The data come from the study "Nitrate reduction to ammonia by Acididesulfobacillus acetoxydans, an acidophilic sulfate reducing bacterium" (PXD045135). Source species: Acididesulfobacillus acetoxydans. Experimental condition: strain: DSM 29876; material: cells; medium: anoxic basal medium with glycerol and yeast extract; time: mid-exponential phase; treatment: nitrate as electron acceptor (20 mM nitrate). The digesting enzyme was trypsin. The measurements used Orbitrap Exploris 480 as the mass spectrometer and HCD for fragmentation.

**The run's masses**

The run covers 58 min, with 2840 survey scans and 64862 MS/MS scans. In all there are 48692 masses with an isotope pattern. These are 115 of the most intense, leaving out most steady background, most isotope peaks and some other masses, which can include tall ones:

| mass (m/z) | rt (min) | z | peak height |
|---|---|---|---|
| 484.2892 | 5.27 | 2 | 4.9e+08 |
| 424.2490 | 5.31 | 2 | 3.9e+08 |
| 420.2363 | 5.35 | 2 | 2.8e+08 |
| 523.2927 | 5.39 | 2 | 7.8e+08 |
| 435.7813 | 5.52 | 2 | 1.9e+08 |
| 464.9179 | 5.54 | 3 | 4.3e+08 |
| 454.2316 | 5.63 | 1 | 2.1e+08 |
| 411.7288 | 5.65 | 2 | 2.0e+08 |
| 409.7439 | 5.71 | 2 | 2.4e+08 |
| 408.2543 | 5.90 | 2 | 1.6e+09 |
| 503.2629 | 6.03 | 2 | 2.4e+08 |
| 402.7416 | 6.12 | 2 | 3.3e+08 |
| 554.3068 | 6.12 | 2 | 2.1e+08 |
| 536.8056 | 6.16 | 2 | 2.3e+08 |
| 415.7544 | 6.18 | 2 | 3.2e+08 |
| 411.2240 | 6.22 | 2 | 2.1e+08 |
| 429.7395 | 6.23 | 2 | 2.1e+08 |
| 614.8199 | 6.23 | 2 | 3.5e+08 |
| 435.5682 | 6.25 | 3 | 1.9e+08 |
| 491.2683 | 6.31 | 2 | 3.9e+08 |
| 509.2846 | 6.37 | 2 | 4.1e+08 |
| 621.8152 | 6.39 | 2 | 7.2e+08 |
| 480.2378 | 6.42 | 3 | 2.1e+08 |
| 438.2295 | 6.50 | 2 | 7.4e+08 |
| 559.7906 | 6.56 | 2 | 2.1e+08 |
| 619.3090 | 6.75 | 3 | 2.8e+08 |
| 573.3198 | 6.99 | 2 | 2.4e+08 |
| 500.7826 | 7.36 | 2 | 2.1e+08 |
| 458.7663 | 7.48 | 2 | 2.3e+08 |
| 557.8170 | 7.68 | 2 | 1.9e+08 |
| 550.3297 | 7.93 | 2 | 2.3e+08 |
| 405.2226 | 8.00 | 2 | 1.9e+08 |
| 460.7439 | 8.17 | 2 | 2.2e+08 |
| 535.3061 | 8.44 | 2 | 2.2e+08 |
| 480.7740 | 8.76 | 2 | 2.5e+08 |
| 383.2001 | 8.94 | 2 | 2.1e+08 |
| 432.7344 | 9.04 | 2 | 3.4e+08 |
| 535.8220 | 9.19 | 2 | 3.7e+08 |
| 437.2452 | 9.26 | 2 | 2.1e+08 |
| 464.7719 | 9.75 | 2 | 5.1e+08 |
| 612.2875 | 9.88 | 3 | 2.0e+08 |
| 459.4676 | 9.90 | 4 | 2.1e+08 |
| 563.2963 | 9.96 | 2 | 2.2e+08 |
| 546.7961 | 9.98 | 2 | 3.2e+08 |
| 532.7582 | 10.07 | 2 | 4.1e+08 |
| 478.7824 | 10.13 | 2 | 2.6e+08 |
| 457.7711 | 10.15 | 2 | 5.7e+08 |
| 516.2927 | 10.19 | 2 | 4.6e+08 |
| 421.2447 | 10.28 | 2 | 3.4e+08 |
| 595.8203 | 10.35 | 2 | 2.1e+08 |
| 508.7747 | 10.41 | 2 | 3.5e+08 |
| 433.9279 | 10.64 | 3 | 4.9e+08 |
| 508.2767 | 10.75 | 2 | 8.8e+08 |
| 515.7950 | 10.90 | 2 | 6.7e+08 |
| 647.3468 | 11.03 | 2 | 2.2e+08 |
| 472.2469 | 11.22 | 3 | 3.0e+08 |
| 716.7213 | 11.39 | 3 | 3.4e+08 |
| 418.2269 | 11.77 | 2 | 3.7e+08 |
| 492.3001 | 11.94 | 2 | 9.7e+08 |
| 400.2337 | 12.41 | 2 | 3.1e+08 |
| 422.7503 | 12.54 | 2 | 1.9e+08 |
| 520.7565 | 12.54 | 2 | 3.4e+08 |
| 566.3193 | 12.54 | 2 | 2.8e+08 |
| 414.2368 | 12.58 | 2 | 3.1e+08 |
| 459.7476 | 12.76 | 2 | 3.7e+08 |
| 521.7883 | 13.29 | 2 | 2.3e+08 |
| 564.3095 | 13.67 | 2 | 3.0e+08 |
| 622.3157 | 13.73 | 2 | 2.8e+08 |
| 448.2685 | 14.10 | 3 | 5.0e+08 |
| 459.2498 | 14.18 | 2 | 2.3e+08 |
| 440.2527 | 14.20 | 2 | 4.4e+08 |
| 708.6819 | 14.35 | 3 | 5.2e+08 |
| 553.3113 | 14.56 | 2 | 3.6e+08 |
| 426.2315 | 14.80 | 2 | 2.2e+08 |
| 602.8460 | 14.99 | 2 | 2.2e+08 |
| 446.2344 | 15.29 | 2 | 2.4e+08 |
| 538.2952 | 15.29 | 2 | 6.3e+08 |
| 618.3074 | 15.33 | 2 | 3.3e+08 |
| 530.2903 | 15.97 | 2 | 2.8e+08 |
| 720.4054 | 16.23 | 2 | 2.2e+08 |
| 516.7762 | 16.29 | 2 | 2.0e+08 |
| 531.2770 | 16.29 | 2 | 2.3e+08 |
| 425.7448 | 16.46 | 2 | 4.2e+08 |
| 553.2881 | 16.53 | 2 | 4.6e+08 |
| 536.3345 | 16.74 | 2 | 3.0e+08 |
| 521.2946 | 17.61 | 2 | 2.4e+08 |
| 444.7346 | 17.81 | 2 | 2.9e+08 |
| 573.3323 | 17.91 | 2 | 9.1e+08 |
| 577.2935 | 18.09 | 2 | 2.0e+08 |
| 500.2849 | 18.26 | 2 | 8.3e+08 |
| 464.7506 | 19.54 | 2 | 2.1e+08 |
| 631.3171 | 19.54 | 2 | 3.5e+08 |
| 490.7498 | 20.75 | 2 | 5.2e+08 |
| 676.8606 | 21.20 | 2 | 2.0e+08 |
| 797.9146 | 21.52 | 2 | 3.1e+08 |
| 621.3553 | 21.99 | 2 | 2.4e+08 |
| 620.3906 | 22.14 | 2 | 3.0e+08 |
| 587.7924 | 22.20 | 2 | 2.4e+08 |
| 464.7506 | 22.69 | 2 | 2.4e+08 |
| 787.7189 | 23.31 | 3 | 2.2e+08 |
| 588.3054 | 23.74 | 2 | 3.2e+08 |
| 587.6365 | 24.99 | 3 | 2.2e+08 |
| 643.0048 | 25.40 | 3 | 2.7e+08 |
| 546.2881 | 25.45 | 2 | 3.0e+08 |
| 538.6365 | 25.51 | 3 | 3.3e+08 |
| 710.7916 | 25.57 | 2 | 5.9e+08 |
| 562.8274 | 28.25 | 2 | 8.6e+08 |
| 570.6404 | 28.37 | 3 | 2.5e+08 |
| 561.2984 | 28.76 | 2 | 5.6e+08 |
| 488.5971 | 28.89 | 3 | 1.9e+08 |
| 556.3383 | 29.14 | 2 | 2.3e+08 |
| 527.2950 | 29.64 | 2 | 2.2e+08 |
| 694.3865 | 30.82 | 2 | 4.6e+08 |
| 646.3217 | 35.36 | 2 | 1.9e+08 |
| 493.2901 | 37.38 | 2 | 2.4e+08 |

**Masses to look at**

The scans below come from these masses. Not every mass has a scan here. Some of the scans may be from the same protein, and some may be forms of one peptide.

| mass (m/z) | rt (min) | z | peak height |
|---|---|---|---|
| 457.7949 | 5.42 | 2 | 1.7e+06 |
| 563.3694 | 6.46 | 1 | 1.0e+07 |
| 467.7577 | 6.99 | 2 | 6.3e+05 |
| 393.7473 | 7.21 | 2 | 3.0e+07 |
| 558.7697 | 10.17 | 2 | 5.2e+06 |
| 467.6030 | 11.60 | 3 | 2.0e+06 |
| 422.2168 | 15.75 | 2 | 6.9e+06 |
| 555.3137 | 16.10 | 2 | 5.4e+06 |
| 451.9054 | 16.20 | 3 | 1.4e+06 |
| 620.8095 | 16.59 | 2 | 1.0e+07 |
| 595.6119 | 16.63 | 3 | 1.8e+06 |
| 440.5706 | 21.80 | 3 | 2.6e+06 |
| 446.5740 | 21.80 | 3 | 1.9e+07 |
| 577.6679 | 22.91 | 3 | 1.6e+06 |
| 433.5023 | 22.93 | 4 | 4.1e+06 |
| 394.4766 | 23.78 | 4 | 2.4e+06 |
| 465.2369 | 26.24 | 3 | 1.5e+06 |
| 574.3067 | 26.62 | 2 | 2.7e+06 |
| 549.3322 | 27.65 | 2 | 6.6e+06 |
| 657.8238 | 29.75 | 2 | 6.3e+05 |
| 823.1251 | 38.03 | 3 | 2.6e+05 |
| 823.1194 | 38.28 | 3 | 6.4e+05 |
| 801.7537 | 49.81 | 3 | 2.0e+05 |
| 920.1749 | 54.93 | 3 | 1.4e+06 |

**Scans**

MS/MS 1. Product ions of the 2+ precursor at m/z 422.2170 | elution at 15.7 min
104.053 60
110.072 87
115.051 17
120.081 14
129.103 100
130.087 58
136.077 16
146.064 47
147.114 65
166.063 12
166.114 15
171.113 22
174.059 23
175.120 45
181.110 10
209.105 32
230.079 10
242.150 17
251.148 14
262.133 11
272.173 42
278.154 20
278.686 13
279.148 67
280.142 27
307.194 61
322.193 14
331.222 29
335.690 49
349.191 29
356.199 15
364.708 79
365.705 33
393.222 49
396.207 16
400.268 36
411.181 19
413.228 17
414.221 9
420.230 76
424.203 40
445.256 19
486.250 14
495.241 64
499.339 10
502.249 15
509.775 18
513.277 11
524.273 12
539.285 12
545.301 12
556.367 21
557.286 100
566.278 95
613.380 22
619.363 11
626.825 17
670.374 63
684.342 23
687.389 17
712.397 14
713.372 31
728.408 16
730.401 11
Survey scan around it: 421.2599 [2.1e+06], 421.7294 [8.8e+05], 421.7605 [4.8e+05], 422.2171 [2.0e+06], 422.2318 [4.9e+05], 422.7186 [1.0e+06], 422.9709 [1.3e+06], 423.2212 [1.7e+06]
Candidates:
* [Acetyl]-MIHAAMK, probability 99%
What each peak is: 147.114 y1+, 278.154 y2+, 349.191 y3+, 420.230 y4+, 557.286 y5+, 279.148 y5++, 670.374 y6+, 335.690 y6++, 174.059 b1+, 424.203 b3+, 495.241 b4+, 566.278 b5+, 129.103 y1-H2O+, 130.087 y1-NH3+, 146.064 a1+, 396.207 a3+, 181.110 int. HA-CO, 209.105 int. HA, 280.142 int. HAA, 411.181 int. HAAM, 104.053 immonium M, 110.072 immonium H

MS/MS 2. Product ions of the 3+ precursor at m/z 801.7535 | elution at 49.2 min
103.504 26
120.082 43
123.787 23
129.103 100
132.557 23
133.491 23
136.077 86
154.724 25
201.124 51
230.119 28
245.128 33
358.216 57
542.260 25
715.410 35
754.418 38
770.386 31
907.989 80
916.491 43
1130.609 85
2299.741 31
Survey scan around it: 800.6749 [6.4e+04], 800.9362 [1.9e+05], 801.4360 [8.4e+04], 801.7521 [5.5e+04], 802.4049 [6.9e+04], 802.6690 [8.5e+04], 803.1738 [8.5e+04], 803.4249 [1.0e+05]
Candidates: unidentified

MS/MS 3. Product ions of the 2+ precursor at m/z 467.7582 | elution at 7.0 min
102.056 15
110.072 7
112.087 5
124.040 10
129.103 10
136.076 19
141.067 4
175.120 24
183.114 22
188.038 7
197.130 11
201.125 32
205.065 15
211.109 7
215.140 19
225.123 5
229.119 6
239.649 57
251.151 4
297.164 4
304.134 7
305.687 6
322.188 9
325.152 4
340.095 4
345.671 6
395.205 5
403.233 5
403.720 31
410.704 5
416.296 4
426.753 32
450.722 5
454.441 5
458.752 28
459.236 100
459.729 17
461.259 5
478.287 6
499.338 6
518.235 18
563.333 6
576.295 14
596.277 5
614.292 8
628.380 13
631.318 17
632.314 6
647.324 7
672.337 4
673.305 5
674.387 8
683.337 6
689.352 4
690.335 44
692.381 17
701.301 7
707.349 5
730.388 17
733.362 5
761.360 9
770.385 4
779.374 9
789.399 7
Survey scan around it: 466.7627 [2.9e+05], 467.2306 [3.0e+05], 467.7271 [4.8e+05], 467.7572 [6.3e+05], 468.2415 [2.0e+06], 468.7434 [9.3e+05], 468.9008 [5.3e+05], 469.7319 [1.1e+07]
Candidates:
* ELEM[Oxidation]LRK, probability 98%
What each peak is: 416.296 y3+, 563.333 y4+, 692.381 y5+, 403.233 y6++, 129.103 y1-H2O+, 499.338 y4-CH4SO+, 628.380 y5-CH4SO+, 225.123 b2-H2O+, 614.292 b5-H2O+, 770.385 b6-H2O+, 102.056 a1+, 215.140 a2+, 458.752 parent-H2O++, 459.236 parent-NH3++, 112.087 immonium R-NH3

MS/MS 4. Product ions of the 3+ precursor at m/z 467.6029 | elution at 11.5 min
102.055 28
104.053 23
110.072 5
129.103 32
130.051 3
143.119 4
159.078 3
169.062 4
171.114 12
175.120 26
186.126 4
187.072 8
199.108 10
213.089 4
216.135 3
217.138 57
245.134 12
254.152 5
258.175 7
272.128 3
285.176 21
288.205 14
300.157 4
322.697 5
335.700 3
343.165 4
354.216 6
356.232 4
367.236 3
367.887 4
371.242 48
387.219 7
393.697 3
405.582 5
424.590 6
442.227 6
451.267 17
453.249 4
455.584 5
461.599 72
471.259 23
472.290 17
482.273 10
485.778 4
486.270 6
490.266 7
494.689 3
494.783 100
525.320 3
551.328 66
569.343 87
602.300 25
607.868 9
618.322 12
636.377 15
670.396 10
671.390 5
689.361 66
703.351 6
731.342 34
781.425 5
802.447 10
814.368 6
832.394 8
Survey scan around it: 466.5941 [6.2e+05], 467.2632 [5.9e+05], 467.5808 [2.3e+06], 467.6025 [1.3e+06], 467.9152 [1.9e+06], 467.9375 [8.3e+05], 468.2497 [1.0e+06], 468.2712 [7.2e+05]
Candidates:
* EGLISKEEAIRR, probability 99%
What each peak is: 175.120 y1+, 258.175 y4++, 322.697 y5++, 387.219 y6++, 451.267 y7++, 494.783 y8++, 551.328 y9++, 367.887 y9+++, 607.868 y10++, 405.582 y10+++, 636.377 y11++, 424.590 y11+++, 187.072 b2+, 300.157 b3+, 485.778 y8-H2O++, 486.270 y8-NH3++, 169.062 b2-H2O+, 102.055 a1+, 159.078 a2+, 461.599 parent-H2O+++
Probably mixed in: KAGVDMETPTPVR (3+, m/z 467.58): 356.232 b4+, 371.242 y3+, 471.259 b5+, 472.290 y4+, 569.343 y5+, 602.300 b6+, 731.342 b7+, 832.394 b8+

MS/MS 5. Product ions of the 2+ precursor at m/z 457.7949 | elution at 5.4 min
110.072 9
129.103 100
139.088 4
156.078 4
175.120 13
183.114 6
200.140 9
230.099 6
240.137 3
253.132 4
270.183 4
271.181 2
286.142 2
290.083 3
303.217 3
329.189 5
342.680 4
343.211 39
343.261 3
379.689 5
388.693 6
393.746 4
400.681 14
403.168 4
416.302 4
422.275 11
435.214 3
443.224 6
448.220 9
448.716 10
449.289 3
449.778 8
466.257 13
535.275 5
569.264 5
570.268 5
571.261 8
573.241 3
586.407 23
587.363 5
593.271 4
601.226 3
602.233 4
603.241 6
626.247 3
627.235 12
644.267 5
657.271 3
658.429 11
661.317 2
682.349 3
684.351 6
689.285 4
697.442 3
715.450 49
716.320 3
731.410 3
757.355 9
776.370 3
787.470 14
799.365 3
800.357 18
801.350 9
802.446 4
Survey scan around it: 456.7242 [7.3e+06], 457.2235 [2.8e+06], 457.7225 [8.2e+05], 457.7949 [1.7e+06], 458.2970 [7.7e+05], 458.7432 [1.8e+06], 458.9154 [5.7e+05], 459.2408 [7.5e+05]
Candidates:
* AKEGLLRK, probability 99%
What each peak is: 303.217 y2+, 416.302 y3+, 586.407 y5+, 715.450 y6+, 422.275 y7++, 200.140 b2+, 329.189 b3+, 129.103 y1-H2O+, 697.442 y6-H2O+, 183.114 b2-NH3+

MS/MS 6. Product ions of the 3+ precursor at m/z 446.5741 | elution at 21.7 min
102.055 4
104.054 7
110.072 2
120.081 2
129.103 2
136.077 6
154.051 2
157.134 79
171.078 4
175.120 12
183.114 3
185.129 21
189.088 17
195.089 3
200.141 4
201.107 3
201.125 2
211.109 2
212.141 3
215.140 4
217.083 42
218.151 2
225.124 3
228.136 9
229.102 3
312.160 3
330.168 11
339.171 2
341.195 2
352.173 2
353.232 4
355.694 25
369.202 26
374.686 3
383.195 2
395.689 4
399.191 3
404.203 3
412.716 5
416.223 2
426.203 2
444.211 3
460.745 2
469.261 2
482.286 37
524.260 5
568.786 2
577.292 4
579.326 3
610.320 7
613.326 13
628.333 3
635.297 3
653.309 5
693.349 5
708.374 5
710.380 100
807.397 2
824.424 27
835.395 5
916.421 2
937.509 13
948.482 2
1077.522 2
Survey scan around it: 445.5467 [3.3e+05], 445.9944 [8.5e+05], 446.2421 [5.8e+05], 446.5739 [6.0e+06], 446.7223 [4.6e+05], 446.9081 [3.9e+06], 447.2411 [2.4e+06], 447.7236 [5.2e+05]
Candidates:
* ALSELNPMLGHR, probability 99%
What each peak is: 175.120 y1+, 369.202 y3+, 482.286 y4+, 613.326 y5+, 710.380 y6+, 355.694 y6++, 824.424 y7+, 412.716 y7++, 937.509 y8+, 469.261 y8++, 577.292 y10++, 185.129 b2+, 628.333 b6+, 352.173 y3-NH3+, 693.349 y6-NH3+, 807.397 y7-NH3+, 404.203 y7-NH3++, 460.745 y8-NH3++, 568.786 y10-NH3++, 383.195 b4-H2O+, 610.320 b6-H2O+, 157.134 a2+, 183.114 int. LS-H2O, 189.088 int. SE-CO, 195.089 int. GH, 200.141 int. LN-CO, 201.107 int. PM-CO, 201.125 int. LS, 217.083 int. SE, 228.136 int. LN, 229.102 int. PM, 330.168 int. LSE, 444.211 int. SELN, 102.055 immonium E, 104.054 immonium M, 110.072 immonium H

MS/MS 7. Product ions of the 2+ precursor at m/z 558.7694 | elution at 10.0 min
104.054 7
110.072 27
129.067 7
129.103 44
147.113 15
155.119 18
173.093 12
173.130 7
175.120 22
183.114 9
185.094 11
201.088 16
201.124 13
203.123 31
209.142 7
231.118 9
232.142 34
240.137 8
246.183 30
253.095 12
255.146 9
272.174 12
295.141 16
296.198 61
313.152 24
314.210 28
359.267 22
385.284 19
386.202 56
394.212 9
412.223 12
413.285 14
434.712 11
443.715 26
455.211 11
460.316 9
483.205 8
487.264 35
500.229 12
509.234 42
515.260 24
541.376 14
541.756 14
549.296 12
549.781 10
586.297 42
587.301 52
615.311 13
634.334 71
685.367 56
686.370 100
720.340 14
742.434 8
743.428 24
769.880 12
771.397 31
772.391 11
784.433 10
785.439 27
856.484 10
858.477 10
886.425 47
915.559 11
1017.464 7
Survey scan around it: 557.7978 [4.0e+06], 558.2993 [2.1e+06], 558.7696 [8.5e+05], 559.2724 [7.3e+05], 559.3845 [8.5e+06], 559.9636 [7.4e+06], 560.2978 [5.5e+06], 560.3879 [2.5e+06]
Candidates:
* VMDHFTNPR, probability 99%
What each peak is: 175.120 y1+, 272.174 y2+, 487.264 y4+, 634.334 y5+, 771.397 y6+, 386.202 y6++, 886.425 y7+, 443.715 y7++, 1017.464 y8+, 509.234 y8++, 231.118 b2+, 483.205 b4+, 255.146 y2-NH3+, 434.712 y7-H2O++, 500.229 y8-H2O++, 203.123 a2+, 455.211 a4+, 295.141 int. TNP-H2O, 313.152 int. TNP, 104.054 immonium M, 110.072 immonium H

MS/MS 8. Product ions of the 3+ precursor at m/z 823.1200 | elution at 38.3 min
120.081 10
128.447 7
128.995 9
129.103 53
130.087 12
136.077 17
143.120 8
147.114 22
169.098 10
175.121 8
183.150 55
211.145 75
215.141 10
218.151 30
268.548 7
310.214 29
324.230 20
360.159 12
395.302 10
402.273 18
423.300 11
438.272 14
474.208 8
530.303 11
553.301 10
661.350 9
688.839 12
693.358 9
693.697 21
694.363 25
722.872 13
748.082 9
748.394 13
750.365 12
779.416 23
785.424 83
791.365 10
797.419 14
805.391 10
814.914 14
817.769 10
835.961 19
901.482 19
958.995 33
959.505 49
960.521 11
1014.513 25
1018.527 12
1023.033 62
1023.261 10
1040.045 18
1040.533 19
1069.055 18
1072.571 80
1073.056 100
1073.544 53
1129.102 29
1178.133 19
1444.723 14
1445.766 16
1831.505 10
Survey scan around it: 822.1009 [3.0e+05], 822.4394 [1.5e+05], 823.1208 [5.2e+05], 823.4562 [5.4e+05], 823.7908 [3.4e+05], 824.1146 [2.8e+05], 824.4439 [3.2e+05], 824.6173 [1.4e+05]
Candidates:
* IPIVQDMILAQNLSEREDALAK, probability 99%
What each peak is: 147.114 y1+, 218.151 y2+, 402.273 y4+, 1018.527 y9+, 722.872 y13++, 779.416 y14++, 835.961 y15++, 901.482 y16++, 958.995 y17++, 1023.033 y18++, 1072.571 y19++, 1129.102 y20++, 211.145 b2+, 324.230 b3+, 423.300 b4+, 797.419 b7+, 1069.055 b19++, 129.103 y1-H2O+, 130.087 y1-NH3+, 785.424 y7-NH3+, 1014.513 y18-NH3++, 183.150 a2+, 395.302 a4+, 310.214 int. PIV, 360.159 int. DMI, 438.272 int. PIVQ, 474.208 int. VQDM, 553.301 int. PIVQD, 959.505 y17++ isotope

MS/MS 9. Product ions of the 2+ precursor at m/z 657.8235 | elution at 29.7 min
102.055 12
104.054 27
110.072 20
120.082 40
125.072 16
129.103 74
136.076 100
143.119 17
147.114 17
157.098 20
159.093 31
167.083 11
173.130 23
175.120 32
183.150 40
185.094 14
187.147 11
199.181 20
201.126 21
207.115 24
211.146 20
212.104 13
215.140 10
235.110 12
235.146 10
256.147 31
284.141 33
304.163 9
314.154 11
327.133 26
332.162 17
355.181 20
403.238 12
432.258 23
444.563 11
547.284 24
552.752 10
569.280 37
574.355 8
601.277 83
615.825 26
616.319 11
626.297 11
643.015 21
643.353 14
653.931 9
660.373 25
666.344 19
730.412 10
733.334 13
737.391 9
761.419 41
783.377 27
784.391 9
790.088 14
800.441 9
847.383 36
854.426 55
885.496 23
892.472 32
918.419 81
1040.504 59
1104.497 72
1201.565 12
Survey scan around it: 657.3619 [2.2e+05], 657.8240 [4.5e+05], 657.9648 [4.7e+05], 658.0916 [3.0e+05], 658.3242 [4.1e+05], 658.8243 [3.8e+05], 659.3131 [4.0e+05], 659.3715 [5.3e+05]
Candidates:
* LPWANTM[Oxidation]YFR, probability 99%
What each peak is: 175.120 y1+, 733.334 y5+, 847.383 y6+, 918.419 y7+, 1104.497 y8+, 552.752 y8++, 1201.565 y9+, 601.277 y9++, 211.146 b2+, 854.426 y7-CH4SO+, 1040.504 y8-CH4SO+, 569.280 y9-CH4SO++, 183.150 a2+, 355.181 int. PWA, 104.054 immonium M, 120.082 immonium F, 136.076 immonium Y, 159.093 immonium W

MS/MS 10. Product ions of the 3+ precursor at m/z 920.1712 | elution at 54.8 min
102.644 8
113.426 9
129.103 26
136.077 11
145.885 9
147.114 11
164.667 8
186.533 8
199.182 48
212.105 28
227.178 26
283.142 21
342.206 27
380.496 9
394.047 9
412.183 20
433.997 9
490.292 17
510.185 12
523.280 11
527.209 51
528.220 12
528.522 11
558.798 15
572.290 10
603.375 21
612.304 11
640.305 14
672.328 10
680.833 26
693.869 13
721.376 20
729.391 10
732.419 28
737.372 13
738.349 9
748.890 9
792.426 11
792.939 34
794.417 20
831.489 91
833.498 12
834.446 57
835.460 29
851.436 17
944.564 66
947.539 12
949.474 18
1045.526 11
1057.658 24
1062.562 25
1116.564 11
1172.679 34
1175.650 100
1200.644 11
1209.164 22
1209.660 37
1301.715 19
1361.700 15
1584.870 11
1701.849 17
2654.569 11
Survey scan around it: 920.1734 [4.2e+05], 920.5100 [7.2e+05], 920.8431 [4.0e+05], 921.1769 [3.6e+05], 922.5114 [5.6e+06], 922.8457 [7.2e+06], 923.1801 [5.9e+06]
Candidates:
* LLDPPLHEFLPNAEDLIVEITELK, probability 99%
What each peak is: 147.114 y1+, 490.292 y4+, 603.375 y5+, 732.419 y6+, 831.489 y7+, 944.564 y8+, 1057.658 y9+, 1172.679 y10+, 1301.715 y11+, 792.426 y14++, 1209.164 y21++, 227.178 b2+, 342.206 b3+, 1062.562 b9+, 1175.650 b10+, 693.869 b12++, 729.391 b13++, 1701.849 b15+, 851.436 b15++, 129.103 y1-H2O+, 1200.644 y21-NH3++, 199.182 a2+, 212.105 int. PN, 283.142 int. PNA, 412.183 int. PNAE, 527.209 int. PNAED, 721.376 int. PPLHEF, 1209.660 y21++ isotope

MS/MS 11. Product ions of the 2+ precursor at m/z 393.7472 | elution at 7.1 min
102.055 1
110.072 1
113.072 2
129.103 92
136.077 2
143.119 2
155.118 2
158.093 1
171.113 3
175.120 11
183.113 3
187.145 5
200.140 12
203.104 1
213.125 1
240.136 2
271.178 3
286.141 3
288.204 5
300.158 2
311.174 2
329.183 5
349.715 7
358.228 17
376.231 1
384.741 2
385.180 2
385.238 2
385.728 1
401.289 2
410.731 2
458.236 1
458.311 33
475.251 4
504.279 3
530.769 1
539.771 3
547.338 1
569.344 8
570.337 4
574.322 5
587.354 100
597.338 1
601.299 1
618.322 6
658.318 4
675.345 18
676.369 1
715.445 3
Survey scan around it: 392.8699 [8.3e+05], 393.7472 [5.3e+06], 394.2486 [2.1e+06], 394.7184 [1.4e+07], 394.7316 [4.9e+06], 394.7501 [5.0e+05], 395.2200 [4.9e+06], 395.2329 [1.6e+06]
Relative to scan 5, this peptide measures about 128.10 Da lighter. Recurring here: that scan's b2+ and b3+. Shifted by that mass, divided by the ion's charge: scan 5's y2+ to 175.120 (y1+ here), y3+ to 288.204 (y2+ here), y5+ to 458.311 (y4+ here), y6+ to 587.354 (y5+ here), y7++ to 358.228 (y6++ here).
Candidates:
* AKEGLLR, probability 99%
What each peak is: 175.120 y1+, 288.204 y2+, 401.289 y3+, 458.311 y4+, 587.354 y5+, 715.445 y6+, 358.228 y6++, 200.140 b2+, 329.183 b3+, 158.093 y1-NH3+, 271.178 y2-NH3+, 569.344 y5-H2O+, 349.715 y6-NH3++, 183.113 b2-NH3+, 311.174 b3-H2O+, 384.741 parent-H2O++, 143.119 int. GL-CO, 171.113 int. GL, 300.158 int. EGL, 102.055 immonium E

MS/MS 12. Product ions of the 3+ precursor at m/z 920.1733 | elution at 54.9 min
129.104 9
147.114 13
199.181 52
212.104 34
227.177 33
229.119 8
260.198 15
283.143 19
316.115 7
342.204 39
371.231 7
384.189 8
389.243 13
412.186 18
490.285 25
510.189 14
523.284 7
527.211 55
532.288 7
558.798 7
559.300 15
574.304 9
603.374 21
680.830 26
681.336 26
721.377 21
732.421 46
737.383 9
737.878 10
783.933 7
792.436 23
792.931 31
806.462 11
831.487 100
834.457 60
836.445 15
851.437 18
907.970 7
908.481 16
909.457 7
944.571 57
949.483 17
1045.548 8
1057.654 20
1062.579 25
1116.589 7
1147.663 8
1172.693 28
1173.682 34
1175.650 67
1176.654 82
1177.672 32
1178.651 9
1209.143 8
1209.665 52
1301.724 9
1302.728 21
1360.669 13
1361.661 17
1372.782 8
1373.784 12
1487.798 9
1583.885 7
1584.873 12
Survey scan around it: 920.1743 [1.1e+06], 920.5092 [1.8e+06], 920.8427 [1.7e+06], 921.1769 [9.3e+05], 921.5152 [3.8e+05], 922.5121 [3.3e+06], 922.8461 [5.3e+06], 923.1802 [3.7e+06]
The same precursor as scan 10 and at about the same time. Shared peaks include scan 10's y6+, y7+, y8+, y9+, y10+, y11+, y14++ and y21++.
Candidates:
* LLDPPLHEFLPNAEDLIVEITELK, probability 99%
What each peak is: 147.114 y1+, 260.198 y2+, 389.243 y3+, 490.285 y4+, 603.374 y5+, 732.421 y6+, 831.487 y7+, 944.571 y8+, 1057.654 y9+, 1172.693 y10+, 1301.724 y11+, 1372.782 y12+, 1583.885 y14+, 792.436 y14++, 1209.143 y21++, 227.177 b2+, 342.204 b3+, 1062.579 b9+, 1175.650 b10+, 851.437 b15++, 907.970 b16++, 129.104 y1-H2O+, 371.231 y3-H2O+, 783.933 y14-NH3++, 1176.654 b21-H2O++, 199.181 a2+, 1147.663 a10+, 212.104 int. PN, 229.119 int. LD, 283.143 int. PNA, 316.115 int. AED, 412.186 int. PNAE, 527.211 int. PNAED, 574.304 int. PPLHE, 792.931 y14++ isotope, 1373.784 y12+ isotope

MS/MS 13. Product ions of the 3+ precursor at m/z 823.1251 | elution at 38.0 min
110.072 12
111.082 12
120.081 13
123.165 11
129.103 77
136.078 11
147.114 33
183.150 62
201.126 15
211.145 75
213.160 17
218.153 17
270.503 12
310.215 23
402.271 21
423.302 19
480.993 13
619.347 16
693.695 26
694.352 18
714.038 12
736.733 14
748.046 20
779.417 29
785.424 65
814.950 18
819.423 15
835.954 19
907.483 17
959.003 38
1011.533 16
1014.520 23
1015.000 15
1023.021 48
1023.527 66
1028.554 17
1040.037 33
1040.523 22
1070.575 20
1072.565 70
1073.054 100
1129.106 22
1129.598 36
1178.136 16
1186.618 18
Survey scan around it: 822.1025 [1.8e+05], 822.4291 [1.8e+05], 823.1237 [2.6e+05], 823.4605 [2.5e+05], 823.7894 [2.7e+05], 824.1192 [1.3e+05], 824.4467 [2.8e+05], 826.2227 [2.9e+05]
Same precursor as scan 8 and at about the same time. The peaks in common include scan 8's y2+, y4+, y14++, y15++, y17++, y18++, y19++ and y20++.
Candidates:
* IPIVQDMILAQNLSEREDALAK, probability 90%
What each peak is: 147.114 y1+, 218.153 y2+, 402.271 y4+, 779.417 y14++, 835.954 y15++, 959.003 y17++, 1023.021 y18++, 1072.565 y19++, 1129.106 y20++, 211.145 b2+, 423.302 b4+, 129.103 y1-H2O+, 201.126 y2-NH3+, 785.424 y7-NH3+, 1014.520 y18-NH3++, 183.150 a2+, 213.160 int. IV, 310.215 int. PIV, 1023.527 y18++ isotope, 1129.598 y20++ isotope

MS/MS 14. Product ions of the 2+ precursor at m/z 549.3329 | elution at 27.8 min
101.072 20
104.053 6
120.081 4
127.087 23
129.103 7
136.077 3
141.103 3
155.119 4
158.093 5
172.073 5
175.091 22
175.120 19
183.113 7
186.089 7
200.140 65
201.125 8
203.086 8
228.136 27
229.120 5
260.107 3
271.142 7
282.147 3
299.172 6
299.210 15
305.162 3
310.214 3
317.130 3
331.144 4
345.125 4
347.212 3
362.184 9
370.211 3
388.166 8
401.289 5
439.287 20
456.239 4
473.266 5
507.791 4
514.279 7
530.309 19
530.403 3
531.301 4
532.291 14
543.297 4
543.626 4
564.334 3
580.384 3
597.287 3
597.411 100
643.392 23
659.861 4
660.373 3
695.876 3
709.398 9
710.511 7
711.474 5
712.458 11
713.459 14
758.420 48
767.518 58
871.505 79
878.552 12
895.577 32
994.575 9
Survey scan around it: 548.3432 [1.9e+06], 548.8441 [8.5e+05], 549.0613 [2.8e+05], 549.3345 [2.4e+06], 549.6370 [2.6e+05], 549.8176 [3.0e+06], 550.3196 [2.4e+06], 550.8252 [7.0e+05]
Candidates:
* AMQGLPVIIR, probability 99%
What each peak is: 175.120 y1+, 401.289 y3+, 597.411 y5+, 299.210 y5++, 767.518 y7+, 895.577 y8+, 203.086 b2+, 331.144 b3+, 388.166 b4+, 158.093 y1-NH3+, 580.384 y5-NH3+, 878.552 y8-NH3+, 175.091 a2+, 299.172 int. QGL, 310.214 int. LPV, 317.130 int. MQG, 101.072 immonium Q, 104.053 immonium M
Probably mixed in: NIIDLGLNAR (2+, m/z 549.82): 228.136 b2+, 530.309 y5+, 643.392 y6+, 758.420 y7+, 871.505 y8+

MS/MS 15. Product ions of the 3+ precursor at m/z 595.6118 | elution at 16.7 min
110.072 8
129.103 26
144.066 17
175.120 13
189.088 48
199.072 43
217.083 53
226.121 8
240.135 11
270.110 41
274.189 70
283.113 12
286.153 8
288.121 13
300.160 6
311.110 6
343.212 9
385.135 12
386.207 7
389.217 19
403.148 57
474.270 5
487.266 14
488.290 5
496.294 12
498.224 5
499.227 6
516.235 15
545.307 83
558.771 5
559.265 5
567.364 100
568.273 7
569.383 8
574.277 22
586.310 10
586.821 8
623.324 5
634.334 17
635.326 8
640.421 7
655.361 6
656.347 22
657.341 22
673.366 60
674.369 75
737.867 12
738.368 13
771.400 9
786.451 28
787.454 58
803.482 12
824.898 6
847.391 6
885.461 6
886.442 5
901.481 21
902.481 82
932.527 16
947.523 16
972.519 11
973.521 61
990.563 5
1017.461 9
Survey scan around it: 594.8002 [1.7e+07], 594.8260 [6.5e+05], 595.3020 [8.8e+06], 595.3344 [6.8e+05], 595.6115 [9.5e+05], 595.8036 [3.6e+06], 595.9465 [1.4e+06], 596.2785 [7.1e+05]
Against scan 7, this peptide measures about 668.29 Da heavier. The peaks in common include that scan's y1+, y4+, y5+, y6+, y6++ and y8+.
Candidates:
* M[Oxidation]YTEKVMDHFTNPR, probability 90%
What each peak is: 175.120 y1+, 487.266 y4+, 634.334 y5+, 771.400 y6+, 386.207 y6++, 1017.461 y8+, 558.771 y9++, 737.867 y12++, 311.110 b2+, 283.113 a2+, 574.277 parent-CH4SO+++, 110.072 immonium H, 738.368 y12++ isotope
Probably mixed in: EKEYALLPAR (2+, m/z 595.34): 343.212 y3+, 569.383 y5+, 640.421 y6+, 803.482 y7+, 932.527 y8+

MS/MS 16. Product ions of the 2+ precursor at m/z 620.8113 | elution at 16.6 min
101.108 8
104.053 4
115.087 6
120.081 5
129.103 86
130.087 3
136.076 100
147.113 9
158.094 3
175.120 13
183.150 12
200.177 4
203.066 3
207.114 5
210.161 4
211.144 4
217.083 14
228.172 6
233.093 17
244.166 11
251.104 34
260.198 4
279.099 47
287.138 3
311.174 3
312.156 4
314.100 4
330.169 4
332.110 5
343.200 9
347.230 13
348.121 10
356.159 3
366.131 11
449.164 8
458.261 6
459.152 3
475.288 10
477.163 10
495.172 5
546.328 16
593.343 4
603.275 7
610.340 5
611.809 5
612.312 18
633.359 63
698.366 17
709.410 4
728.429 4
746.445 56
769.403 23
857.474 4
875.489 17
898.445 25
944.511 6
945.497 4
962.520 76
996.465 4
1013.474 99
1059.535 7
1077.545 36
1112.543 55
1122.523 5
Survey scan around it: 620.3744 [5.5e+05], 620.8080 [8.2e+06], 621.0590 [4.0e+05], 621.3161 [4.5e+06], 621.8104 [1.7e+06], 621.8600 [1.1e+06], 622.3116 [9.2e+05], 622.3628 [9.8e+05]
Candidates:
* YDSELSAQSLK, probability 99%
What each peak is: 147.113 y1+, 260.198 y2+, 347.230 y3+, 475.288 y4+, 546.328 y5+, 633.359 y6+, 746.445 y7+, 875.489 y8+, 962.520 y9+, 1077.545 y10+, 279.099 b2+, 366.131 b3+, 495.172 b4+, 129.103 y1-H2O+, 130.087 y1-NH3+, 458.261 y4-NH3+, 728.429 y7-H2O+, 857.474 y8-H2O+, 944.511 y9-H2O+, 945.497 y9-NH3+, 1059.535 y10-H2O+, 348.121 b3-H2O+, 477.163 b4-H2O+, 251.104 a2+, 611.809 parent-H2O++, 203.066 int. DS, 217.083 int. SE, 287.138 int. SAQ, 312.156 int. SEL-H2O, 314.100 int. DSE-H2O, 330.169 int. SEL, 332.110 int. DSE, 101.108 immonium K, 136.076 immonium Y
Probably mixed in: KVDEAYNFVR (2+, m/z 620.82): 175.120 y1+, 228.172 b2+, 343.200 b3+, 698.366 y5+, 769.403 y6+, 898.445 y7+, 1013.474 y8+, 1112.543 y9+

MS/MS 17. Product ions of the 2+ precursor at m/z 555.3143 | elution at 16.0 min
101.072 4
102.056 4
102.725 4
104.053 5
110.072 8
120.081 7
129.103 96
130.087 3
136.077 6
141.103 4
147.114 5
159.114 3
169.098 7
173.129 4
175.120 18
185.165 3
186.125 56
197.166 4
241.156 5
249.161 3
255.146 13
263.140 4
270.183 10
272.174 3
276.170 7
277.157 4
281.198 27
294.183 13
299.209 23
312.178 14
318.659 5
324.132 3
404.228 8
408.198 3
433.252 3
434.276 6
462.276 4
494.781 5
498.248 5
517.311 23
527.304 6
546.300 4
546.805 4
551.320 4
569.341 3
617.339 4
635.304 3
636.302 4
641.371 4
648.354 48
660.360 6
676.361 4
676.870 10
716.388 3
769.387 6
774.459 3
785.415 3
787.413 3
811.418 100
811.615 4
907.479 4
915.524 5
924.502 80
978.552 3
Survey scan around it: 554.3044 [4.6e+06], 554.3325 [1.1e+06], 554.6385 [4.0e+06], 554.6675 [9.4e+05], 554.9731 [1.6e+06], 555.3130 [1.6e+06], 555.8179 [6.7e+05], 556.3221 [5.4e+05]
Candidates:
* GKLYMLQTR, probability 99%
What each peak is: 175.120 y1+, 276.170 y2+, 404.228 y3+, 517.311 y4+, 648.354 y5+, 811.418 y6+, 924.502 y7+, 186.125 b2+, 299.209 b3+, 462.276 b4+, 907.479 y7-NH3+, 169.098 b2-NH3+, 281.198 b3-H2O+, 434.276 a4+, 546.805 parent-NH3++, 249.161 int. LY-CO, 277.157 int. LY, 408.198 int. LYM, 101.072 immonium Q, 104.053 immonium M, 136.077 immonium Y

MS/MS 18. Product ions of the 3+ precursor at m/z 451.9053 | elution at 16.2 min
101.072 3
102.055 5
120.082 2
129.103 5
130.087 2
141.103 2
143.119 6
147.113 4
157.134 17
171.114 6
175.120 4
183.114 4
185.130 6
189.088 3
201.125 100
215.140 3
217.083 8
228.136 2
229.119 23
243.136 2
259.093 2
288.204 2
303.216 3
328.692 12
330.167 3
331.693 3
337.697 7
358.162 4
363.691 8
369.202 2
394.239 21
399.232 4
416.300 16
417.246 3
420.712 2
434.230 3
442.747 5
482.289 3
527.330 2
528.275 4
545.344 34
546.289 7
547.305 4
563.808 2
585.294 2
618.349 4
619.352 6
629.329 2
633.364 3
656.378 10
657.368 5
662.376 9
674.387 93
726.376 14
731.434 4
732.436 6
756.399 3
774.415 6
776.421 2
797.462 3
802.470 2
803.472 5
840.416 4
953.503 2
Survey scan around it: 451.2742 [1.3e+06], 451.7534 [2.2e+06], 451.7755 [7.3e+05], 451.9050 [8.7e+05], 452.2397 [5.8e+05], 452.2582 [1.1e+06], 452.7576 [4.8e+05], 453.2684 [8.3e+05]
Against scan 6, the neutral mass is about 15.99 Da heavier. The peaks in common include scan 6's b2+, y1+, y3+ and y4+. Moved by the same mass, divided by the ion's charge: scan 6's y5+ to 629.329, y6+ to 726.376, y6++ to 363.691, y7+ to 840.416, y7++ to 420.712.
Candidates:
* ALSELNPM[Oxidation]LGHR, probability 90%
What each peak is: 175.120 y1+, 369.202 y3+, 482.289 y4+, 629.329 y5+, 726.376 y6+, 363.691 y6++, 840.416 y7+, 420.712 y7++, 953.503 y8+, 585.294 y10++, 185.130 b2+, 662.376 y6-CH4SO+, 331.693 y6-CH4SO++, 776.421 y7-CH4SO+, 157.134 a2+, 102.055 immonium E
Probably mixed in: VALALTEGK (2+, m/z 451.27): 147.113 y1+, 171.114 b2+, 434.230 y4+, 618.349 y6+, 731.434 y7+, 802.470 y8+

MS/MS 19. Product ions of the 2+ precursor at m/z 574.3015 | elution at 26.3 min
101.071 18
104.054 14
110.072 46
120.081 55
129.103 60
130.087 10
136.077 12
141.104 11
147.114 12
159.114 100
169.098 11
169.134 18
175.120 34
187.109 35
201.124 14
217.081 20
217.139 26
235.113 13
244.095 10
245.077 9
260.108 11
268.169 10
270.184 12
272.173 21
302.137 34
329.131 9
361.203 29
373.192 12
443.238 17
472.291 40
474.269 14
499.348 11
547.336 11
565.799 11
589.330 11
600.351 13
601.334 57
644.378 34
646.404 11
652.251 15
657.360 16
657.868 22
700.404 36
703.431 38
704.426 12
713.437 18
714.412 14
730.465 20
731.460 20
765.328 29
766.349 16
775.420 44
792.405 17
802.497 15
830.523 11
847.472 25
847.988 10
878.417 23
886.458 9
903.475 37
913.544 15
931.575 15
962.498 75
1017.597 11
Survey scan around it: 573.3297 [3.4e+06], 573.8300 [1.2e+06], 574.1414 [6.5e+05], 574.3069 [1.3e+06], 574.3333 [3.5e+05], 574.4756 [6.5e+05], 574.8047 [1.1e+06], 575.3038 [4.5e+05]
Candidates:
* LMQMAVELGR, probability 90%
What each peak is: 175.120 y1+, 474.269 y4+, 644.378 y6+, 775.420 y7+, 903.475 y8+, 373.192 b3+, 443.238 y8-H2O++, 217.139 a2+, 101.071 immonium Q, 104.054 immonium M

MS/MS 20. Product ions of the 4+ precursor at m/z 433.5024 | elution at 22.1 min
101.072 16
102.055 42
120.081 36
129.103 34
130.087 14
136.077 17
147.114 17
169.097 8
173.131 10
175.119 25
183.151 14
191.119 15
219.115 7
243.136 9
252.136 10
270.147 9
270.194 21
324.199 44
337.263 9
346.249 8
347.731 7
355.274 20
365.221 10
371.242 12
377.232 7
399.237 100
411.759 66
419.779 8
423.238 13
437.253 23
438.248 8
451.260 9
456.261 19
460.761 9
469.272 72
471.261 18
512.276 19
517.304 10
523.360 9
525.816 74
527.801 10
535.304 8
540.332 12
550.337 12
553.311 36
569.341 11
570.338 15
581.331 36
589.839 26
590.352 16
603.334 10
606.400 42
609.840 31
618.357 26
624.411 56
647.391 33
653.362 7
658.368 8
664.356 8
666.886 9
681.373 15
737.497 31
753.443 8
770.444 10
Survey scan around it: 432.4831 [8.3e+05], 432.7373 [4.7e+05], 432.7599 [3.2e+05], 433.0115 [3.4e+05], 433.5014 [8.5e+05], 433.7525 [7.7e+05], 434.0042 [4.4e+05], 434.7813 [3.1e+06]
Candidates:
* RIEPGQLDQLLHRR, probability 99%
What each peak is: 175.119 y1+, 347.731 y5++, 411.759 y6++, 469.272 y7++, 525.816 y8++, 589.839 y9++, 618.357 y10++, 666.886 y11++, 270.194 b2+, 399.237 b3+, 553.311 b5+, 681.373 b6+, 451.260 y3-NH3+, 460.761 y7-NH3++, 517.304 y8-NH3++, 581.331 y9-NH3++, 609.840 y10-NH3++, 658.368 y11-NH3++, 191.119 b3-H2O++, 535.304 b5-H2O+, 371.242 a3+, 243.136 int. IE, 101.072 immonium Q, 102.055 immonium E

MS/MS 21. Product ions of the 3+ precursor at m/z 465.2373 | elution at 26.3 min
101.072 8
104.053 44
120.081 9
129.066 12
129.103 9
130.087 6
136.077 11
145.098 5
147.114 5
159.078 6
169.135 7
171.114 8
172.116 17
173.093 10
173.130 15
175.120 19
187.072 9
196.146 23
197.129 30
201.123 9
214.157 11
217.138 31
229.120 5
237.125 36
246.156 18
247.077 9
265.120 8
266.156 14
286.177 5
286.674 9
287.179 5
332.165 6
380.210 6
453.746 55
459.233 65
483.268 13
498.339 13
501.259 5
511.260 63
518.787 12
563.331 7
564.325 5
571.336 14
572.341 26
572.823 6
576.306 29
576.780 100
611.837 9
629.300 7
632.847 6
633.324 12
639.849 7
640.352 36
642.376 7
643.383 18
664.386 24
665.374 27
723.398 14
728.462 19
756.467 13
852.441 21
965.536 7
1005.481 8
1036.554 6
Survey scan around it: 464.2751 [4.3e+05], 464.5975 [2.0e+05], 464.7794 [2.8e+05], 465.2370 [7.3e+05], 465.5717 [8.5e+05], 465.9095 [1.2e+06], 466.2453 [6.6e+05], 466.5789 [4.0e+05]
Candidates:
* QIMDFIDREAR, probability 99%
What each peak is: 175.120 y1+, 246.156 y2+, 266.156 y4++, 380.210 y6++, 453.746 y7++, 511.260 y8++, 576.780 y9++, 633.324 y10++, 629.300 y5-NH3+, 101.072 a1+, 214.157 a2+, 459.233 parent-H2O+++, 201.123 int. ID-CO, 229.120 int. ID, 247.077 int. MD, 104.053 immonium M, 120.081 immonium F
Probably mixed in: ATIAPWIR (2+, m/z 464.28): 173.093 b2+, 286.177 b3+, 571.336 y4+, 640.352 b6+, 642.376 y5+

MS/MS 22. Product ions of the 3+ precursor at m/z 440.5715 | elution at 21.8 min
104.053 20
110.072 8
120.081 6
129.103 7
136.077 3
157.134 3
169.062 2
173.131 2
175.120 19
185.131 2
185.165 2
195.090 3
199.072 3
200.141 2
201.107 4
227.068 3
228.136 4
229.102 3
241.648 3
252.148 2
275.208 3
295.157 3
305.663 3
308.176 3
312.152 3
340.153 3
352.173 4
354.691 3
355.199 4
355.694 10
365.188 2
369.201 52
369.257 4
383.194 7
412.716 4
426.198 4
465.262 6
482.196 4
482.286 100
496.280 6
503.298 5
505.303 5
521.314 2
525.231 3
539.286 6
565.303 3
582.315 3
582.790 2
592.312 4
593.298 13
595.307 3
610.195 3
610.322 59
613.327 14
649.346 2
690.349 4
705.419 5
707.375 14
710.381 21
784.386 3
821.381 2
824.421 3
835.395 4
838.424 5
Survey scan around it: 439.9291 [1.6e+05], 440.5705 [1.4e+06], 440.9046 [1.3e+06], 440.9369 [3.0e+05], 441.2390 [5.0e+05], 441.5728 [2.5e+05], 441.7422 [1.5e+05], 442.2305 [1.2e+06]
Candidates:
* ALS[Dehydrated]ELNPMLGHR, probability 50%
* ALSE[Dehydrated]LNPMLGHR, probability 40%
The doubt is over which residue is modified.
What each peak is under the best match: 175.120 y1+, 369.201 y3+, 482.286 y4+, 241.648 y4++, 613.327 y5+, 710.381 y6+, 355.694 y6++, 824.421 y7+, 412.716 y7++, 185.131 b2+, 383.194 b4+, 496.280 b5+, 610.322 b6+, 707.375 b7+, 838.424 b8+, 352.173 y3-NH3+, 465.262 y4-NH3+, 365.188 b4-H2O+, 592.312 b6-H2O+, 593.298 b6-NH3+, 690.349 b7-NH3+, 157.134 a2+, 355.199 a4+, 195.090 int. GH, 199.072 int. S[Dehydrated]E, 200.141 int. LN-CO, 201.107 int. PM-CO, 228.136 int. LN, 229.102 int. PM, 308.176 int. LGH, 426.198 int. S[Dehydrated]ELN, 104.053 immonium M, 110.072 immonium H

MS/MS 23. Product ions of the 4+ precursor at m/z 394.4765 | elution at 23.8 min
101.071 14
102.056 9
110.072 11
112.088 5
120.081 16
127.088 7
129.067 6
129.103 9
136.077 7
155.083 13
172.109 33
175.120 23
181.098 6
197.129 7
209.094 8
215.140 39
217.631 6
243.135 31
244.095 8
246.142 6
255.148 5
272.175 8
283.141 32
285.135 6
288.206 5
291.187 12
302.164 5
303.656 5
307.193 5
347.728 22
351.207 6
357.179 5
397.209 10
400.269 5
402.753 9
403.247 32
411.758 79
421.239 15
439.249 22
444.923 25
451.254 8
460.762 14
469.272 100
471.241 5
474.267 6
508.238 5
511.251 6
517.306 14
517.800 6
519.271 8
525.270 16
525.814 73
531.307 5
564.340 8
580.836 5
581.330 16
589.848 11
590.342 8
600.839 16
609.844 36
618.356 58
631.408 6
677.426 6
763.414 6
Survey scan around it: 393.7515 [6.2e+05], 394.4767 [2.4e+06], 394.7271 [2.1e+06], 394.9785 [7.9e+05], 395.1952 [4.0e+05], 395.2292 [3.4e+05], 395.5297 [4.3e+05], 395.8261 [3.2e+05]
Against scan 20, the neutral mass is about 156.10 Da lighter. Shared peaks include scan 20's y1+, y5++, y6++, y7++, y8++, y9++ and y10++. Moved by the same mass: that scan's b3+ to 243.135 (b2+ here), b5+ to 397.209 (b4+ here), b6+ to 525.270 (b5+ here).
Candidates:
* IEPGQLDQLLHRR, probability 99%
What each peak is: 175.120 y1+, 291.187 y4++, 347.728 y5++, 411.758 y6++, 469.272 y7++, 525.814 y8++, 589.848 y9++, 618.356 y10++, 444.923 y11+++, 243.135 b2+, 397.209 b4+, 525.270 b5+, 451.254 y3-NH3+, 564.340 y4-NH3+, 677.426 y5-NH3+, 403.247 y6-NH3++, 460.762 y7-NH3++, 517.306 y8-NH3++, 580.836 y9-H2O++, 581.330 y9-NH3++, 609.844 y10-NH3++, 508.238 b5-NH3+, 215.140 a2+, 127.088 int. PG-CO, 155.083 int. PG, 244.095 int. DQ, 283.141 int. PGQ, 357.179 int. QLD, 511.251 int. PGQLD, 101.071 immonium Q, 102.056 immonium E, 110.072 immonium H, 112.088 immonium R-NH3

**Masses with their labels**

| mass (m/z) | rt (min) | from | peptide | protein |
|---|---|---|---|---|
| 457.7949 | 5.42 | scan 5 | AKEGLLRK | Pyruvate, phosphate dikinase (A0A8S0X7P4) |
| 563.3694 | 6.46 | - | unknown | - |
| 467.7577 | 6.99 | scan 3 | ELEM[Oxidation]LRK | Pyruvate, phosphate dikinase (A0A8S0X7P4) |
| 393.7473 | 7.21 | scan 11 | AKEGLLR | Pyruvate, phosphate dikinase (A0A8S0X7P4) |
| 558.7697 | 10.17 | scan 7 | VMDHFTNPR | NIF system FeS cluster assembly, NifU-like (A0A8S0Y335) |
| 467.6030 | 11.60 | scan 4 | EGLISKEEAIRR | Pyruvate, phosphate dikinase (A0A8S0X7P4) |
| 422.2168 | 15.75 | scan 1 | [Acetyl]-MIHAAMK | Sulphur transport domain protein (A0A8S0Y276) |
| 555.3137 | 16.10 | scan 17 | GKLYMLQTR | Pyruvate, phosphate dikinase (A0A8S0X7P4) |
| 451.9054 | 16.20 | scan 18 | ALSELNPM[Oxidation]LGHR | Pyruvate, phosphate dikinase (A0A8S0X7P4) |
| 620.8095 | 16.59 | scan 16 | YDSELSAQSLK | Pyruvate, phosphate dikinase (A0A8S0X7P4) |
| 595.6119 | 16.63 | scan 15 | M[Oxidation]YTEKVMDHFTNPR | NIF system FeS cluster assembly, NifU-like (A0A8S0Y335) |
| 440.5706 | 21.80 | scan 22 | ALS[Dehydrated]ELNPMLGHR (site uncertain) | Pyruvate, phosphate dikinase (A0A8S0X7P4) |
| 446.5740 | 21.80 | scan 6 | ALSELNPMLGHR | Pyruvate, phosphate dikinase (A0A8S0X7P4) |
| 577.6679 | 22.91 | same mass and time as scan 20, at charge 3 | RIEPGQLDQLLHRR | Pyruvate, phosphate dikinase (A0A8S0X7P4) |
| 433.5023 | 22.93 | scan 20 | RIEPGQLDQLLHRR | Pyruvate, phosphate dikinase (A0A8S0X7P4) |
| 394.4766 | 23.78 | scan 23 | IEPGQLDQLLHRR | Pyruvate, phosphate dikinase (A0A8S0X7P4) |
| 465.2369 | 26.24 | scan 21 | QIMDFIDREAR | Metallophosphoesterase (A0A8S0X6F9) |
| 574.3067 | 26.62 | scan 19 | LMQMAVELGR | Pyruvate, phosphate dikinase (A0A8S0X7P4) |
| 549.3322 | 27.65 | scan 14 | AMQGLPVIIR | Pyruvate, phosphate dikinase (A0A8S0X7P4) |
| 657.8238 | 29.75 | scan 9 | LPWANTM[Oxidation]YFR | Sulphur transport domain protein (A0A8S0Y276) |
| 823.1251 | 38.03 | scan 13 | IPIVQDMILAQNLSEREDALAK | Pyruvate, phosphate dikinase (A0A8S0X7P4) |
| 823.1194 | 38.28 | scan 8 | IPIVQDMILAQNLSEREDALAK | Pyruvate, phosphate dikinase (A0A8S0X7P4) |
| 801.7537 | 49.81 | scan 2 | unknown | - |
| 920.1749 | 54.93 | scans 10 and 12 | LLDPPLHEFLPNAEDLIVEITELK | Pyruvate, phosphate dikinase (A0A8S0X7P4) |

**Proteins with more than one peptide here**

- Scans 1 and 9: 2 peptides of Sulphur transport domain protein (DEACI_1008, A0A8S0Y276). These scans cover residues 1-7 and 54-63 of its 175 residues.
- Scans 3, 4, 5, 6, 8, 10, 11, 12, 13, 14, 16, 17, 18, 19, 20, 22 and 23: 13 peptides of Pyruvate, phosphate dikinase (DEACI_1288, A0A8S0X7P4). These scans cover residues 166-176, 327-335, 354-378, 568-589, 604-637, 648-655, 658-669, 716-722 and 815-824 of its 880 residues.
- Scans 7 and 15: 2 peptides of NIF system FeS cluster assembly, NifU-like (DEACI_1487, A0A8S0Y335). These scans cover residues 1-14 of its 126 residues.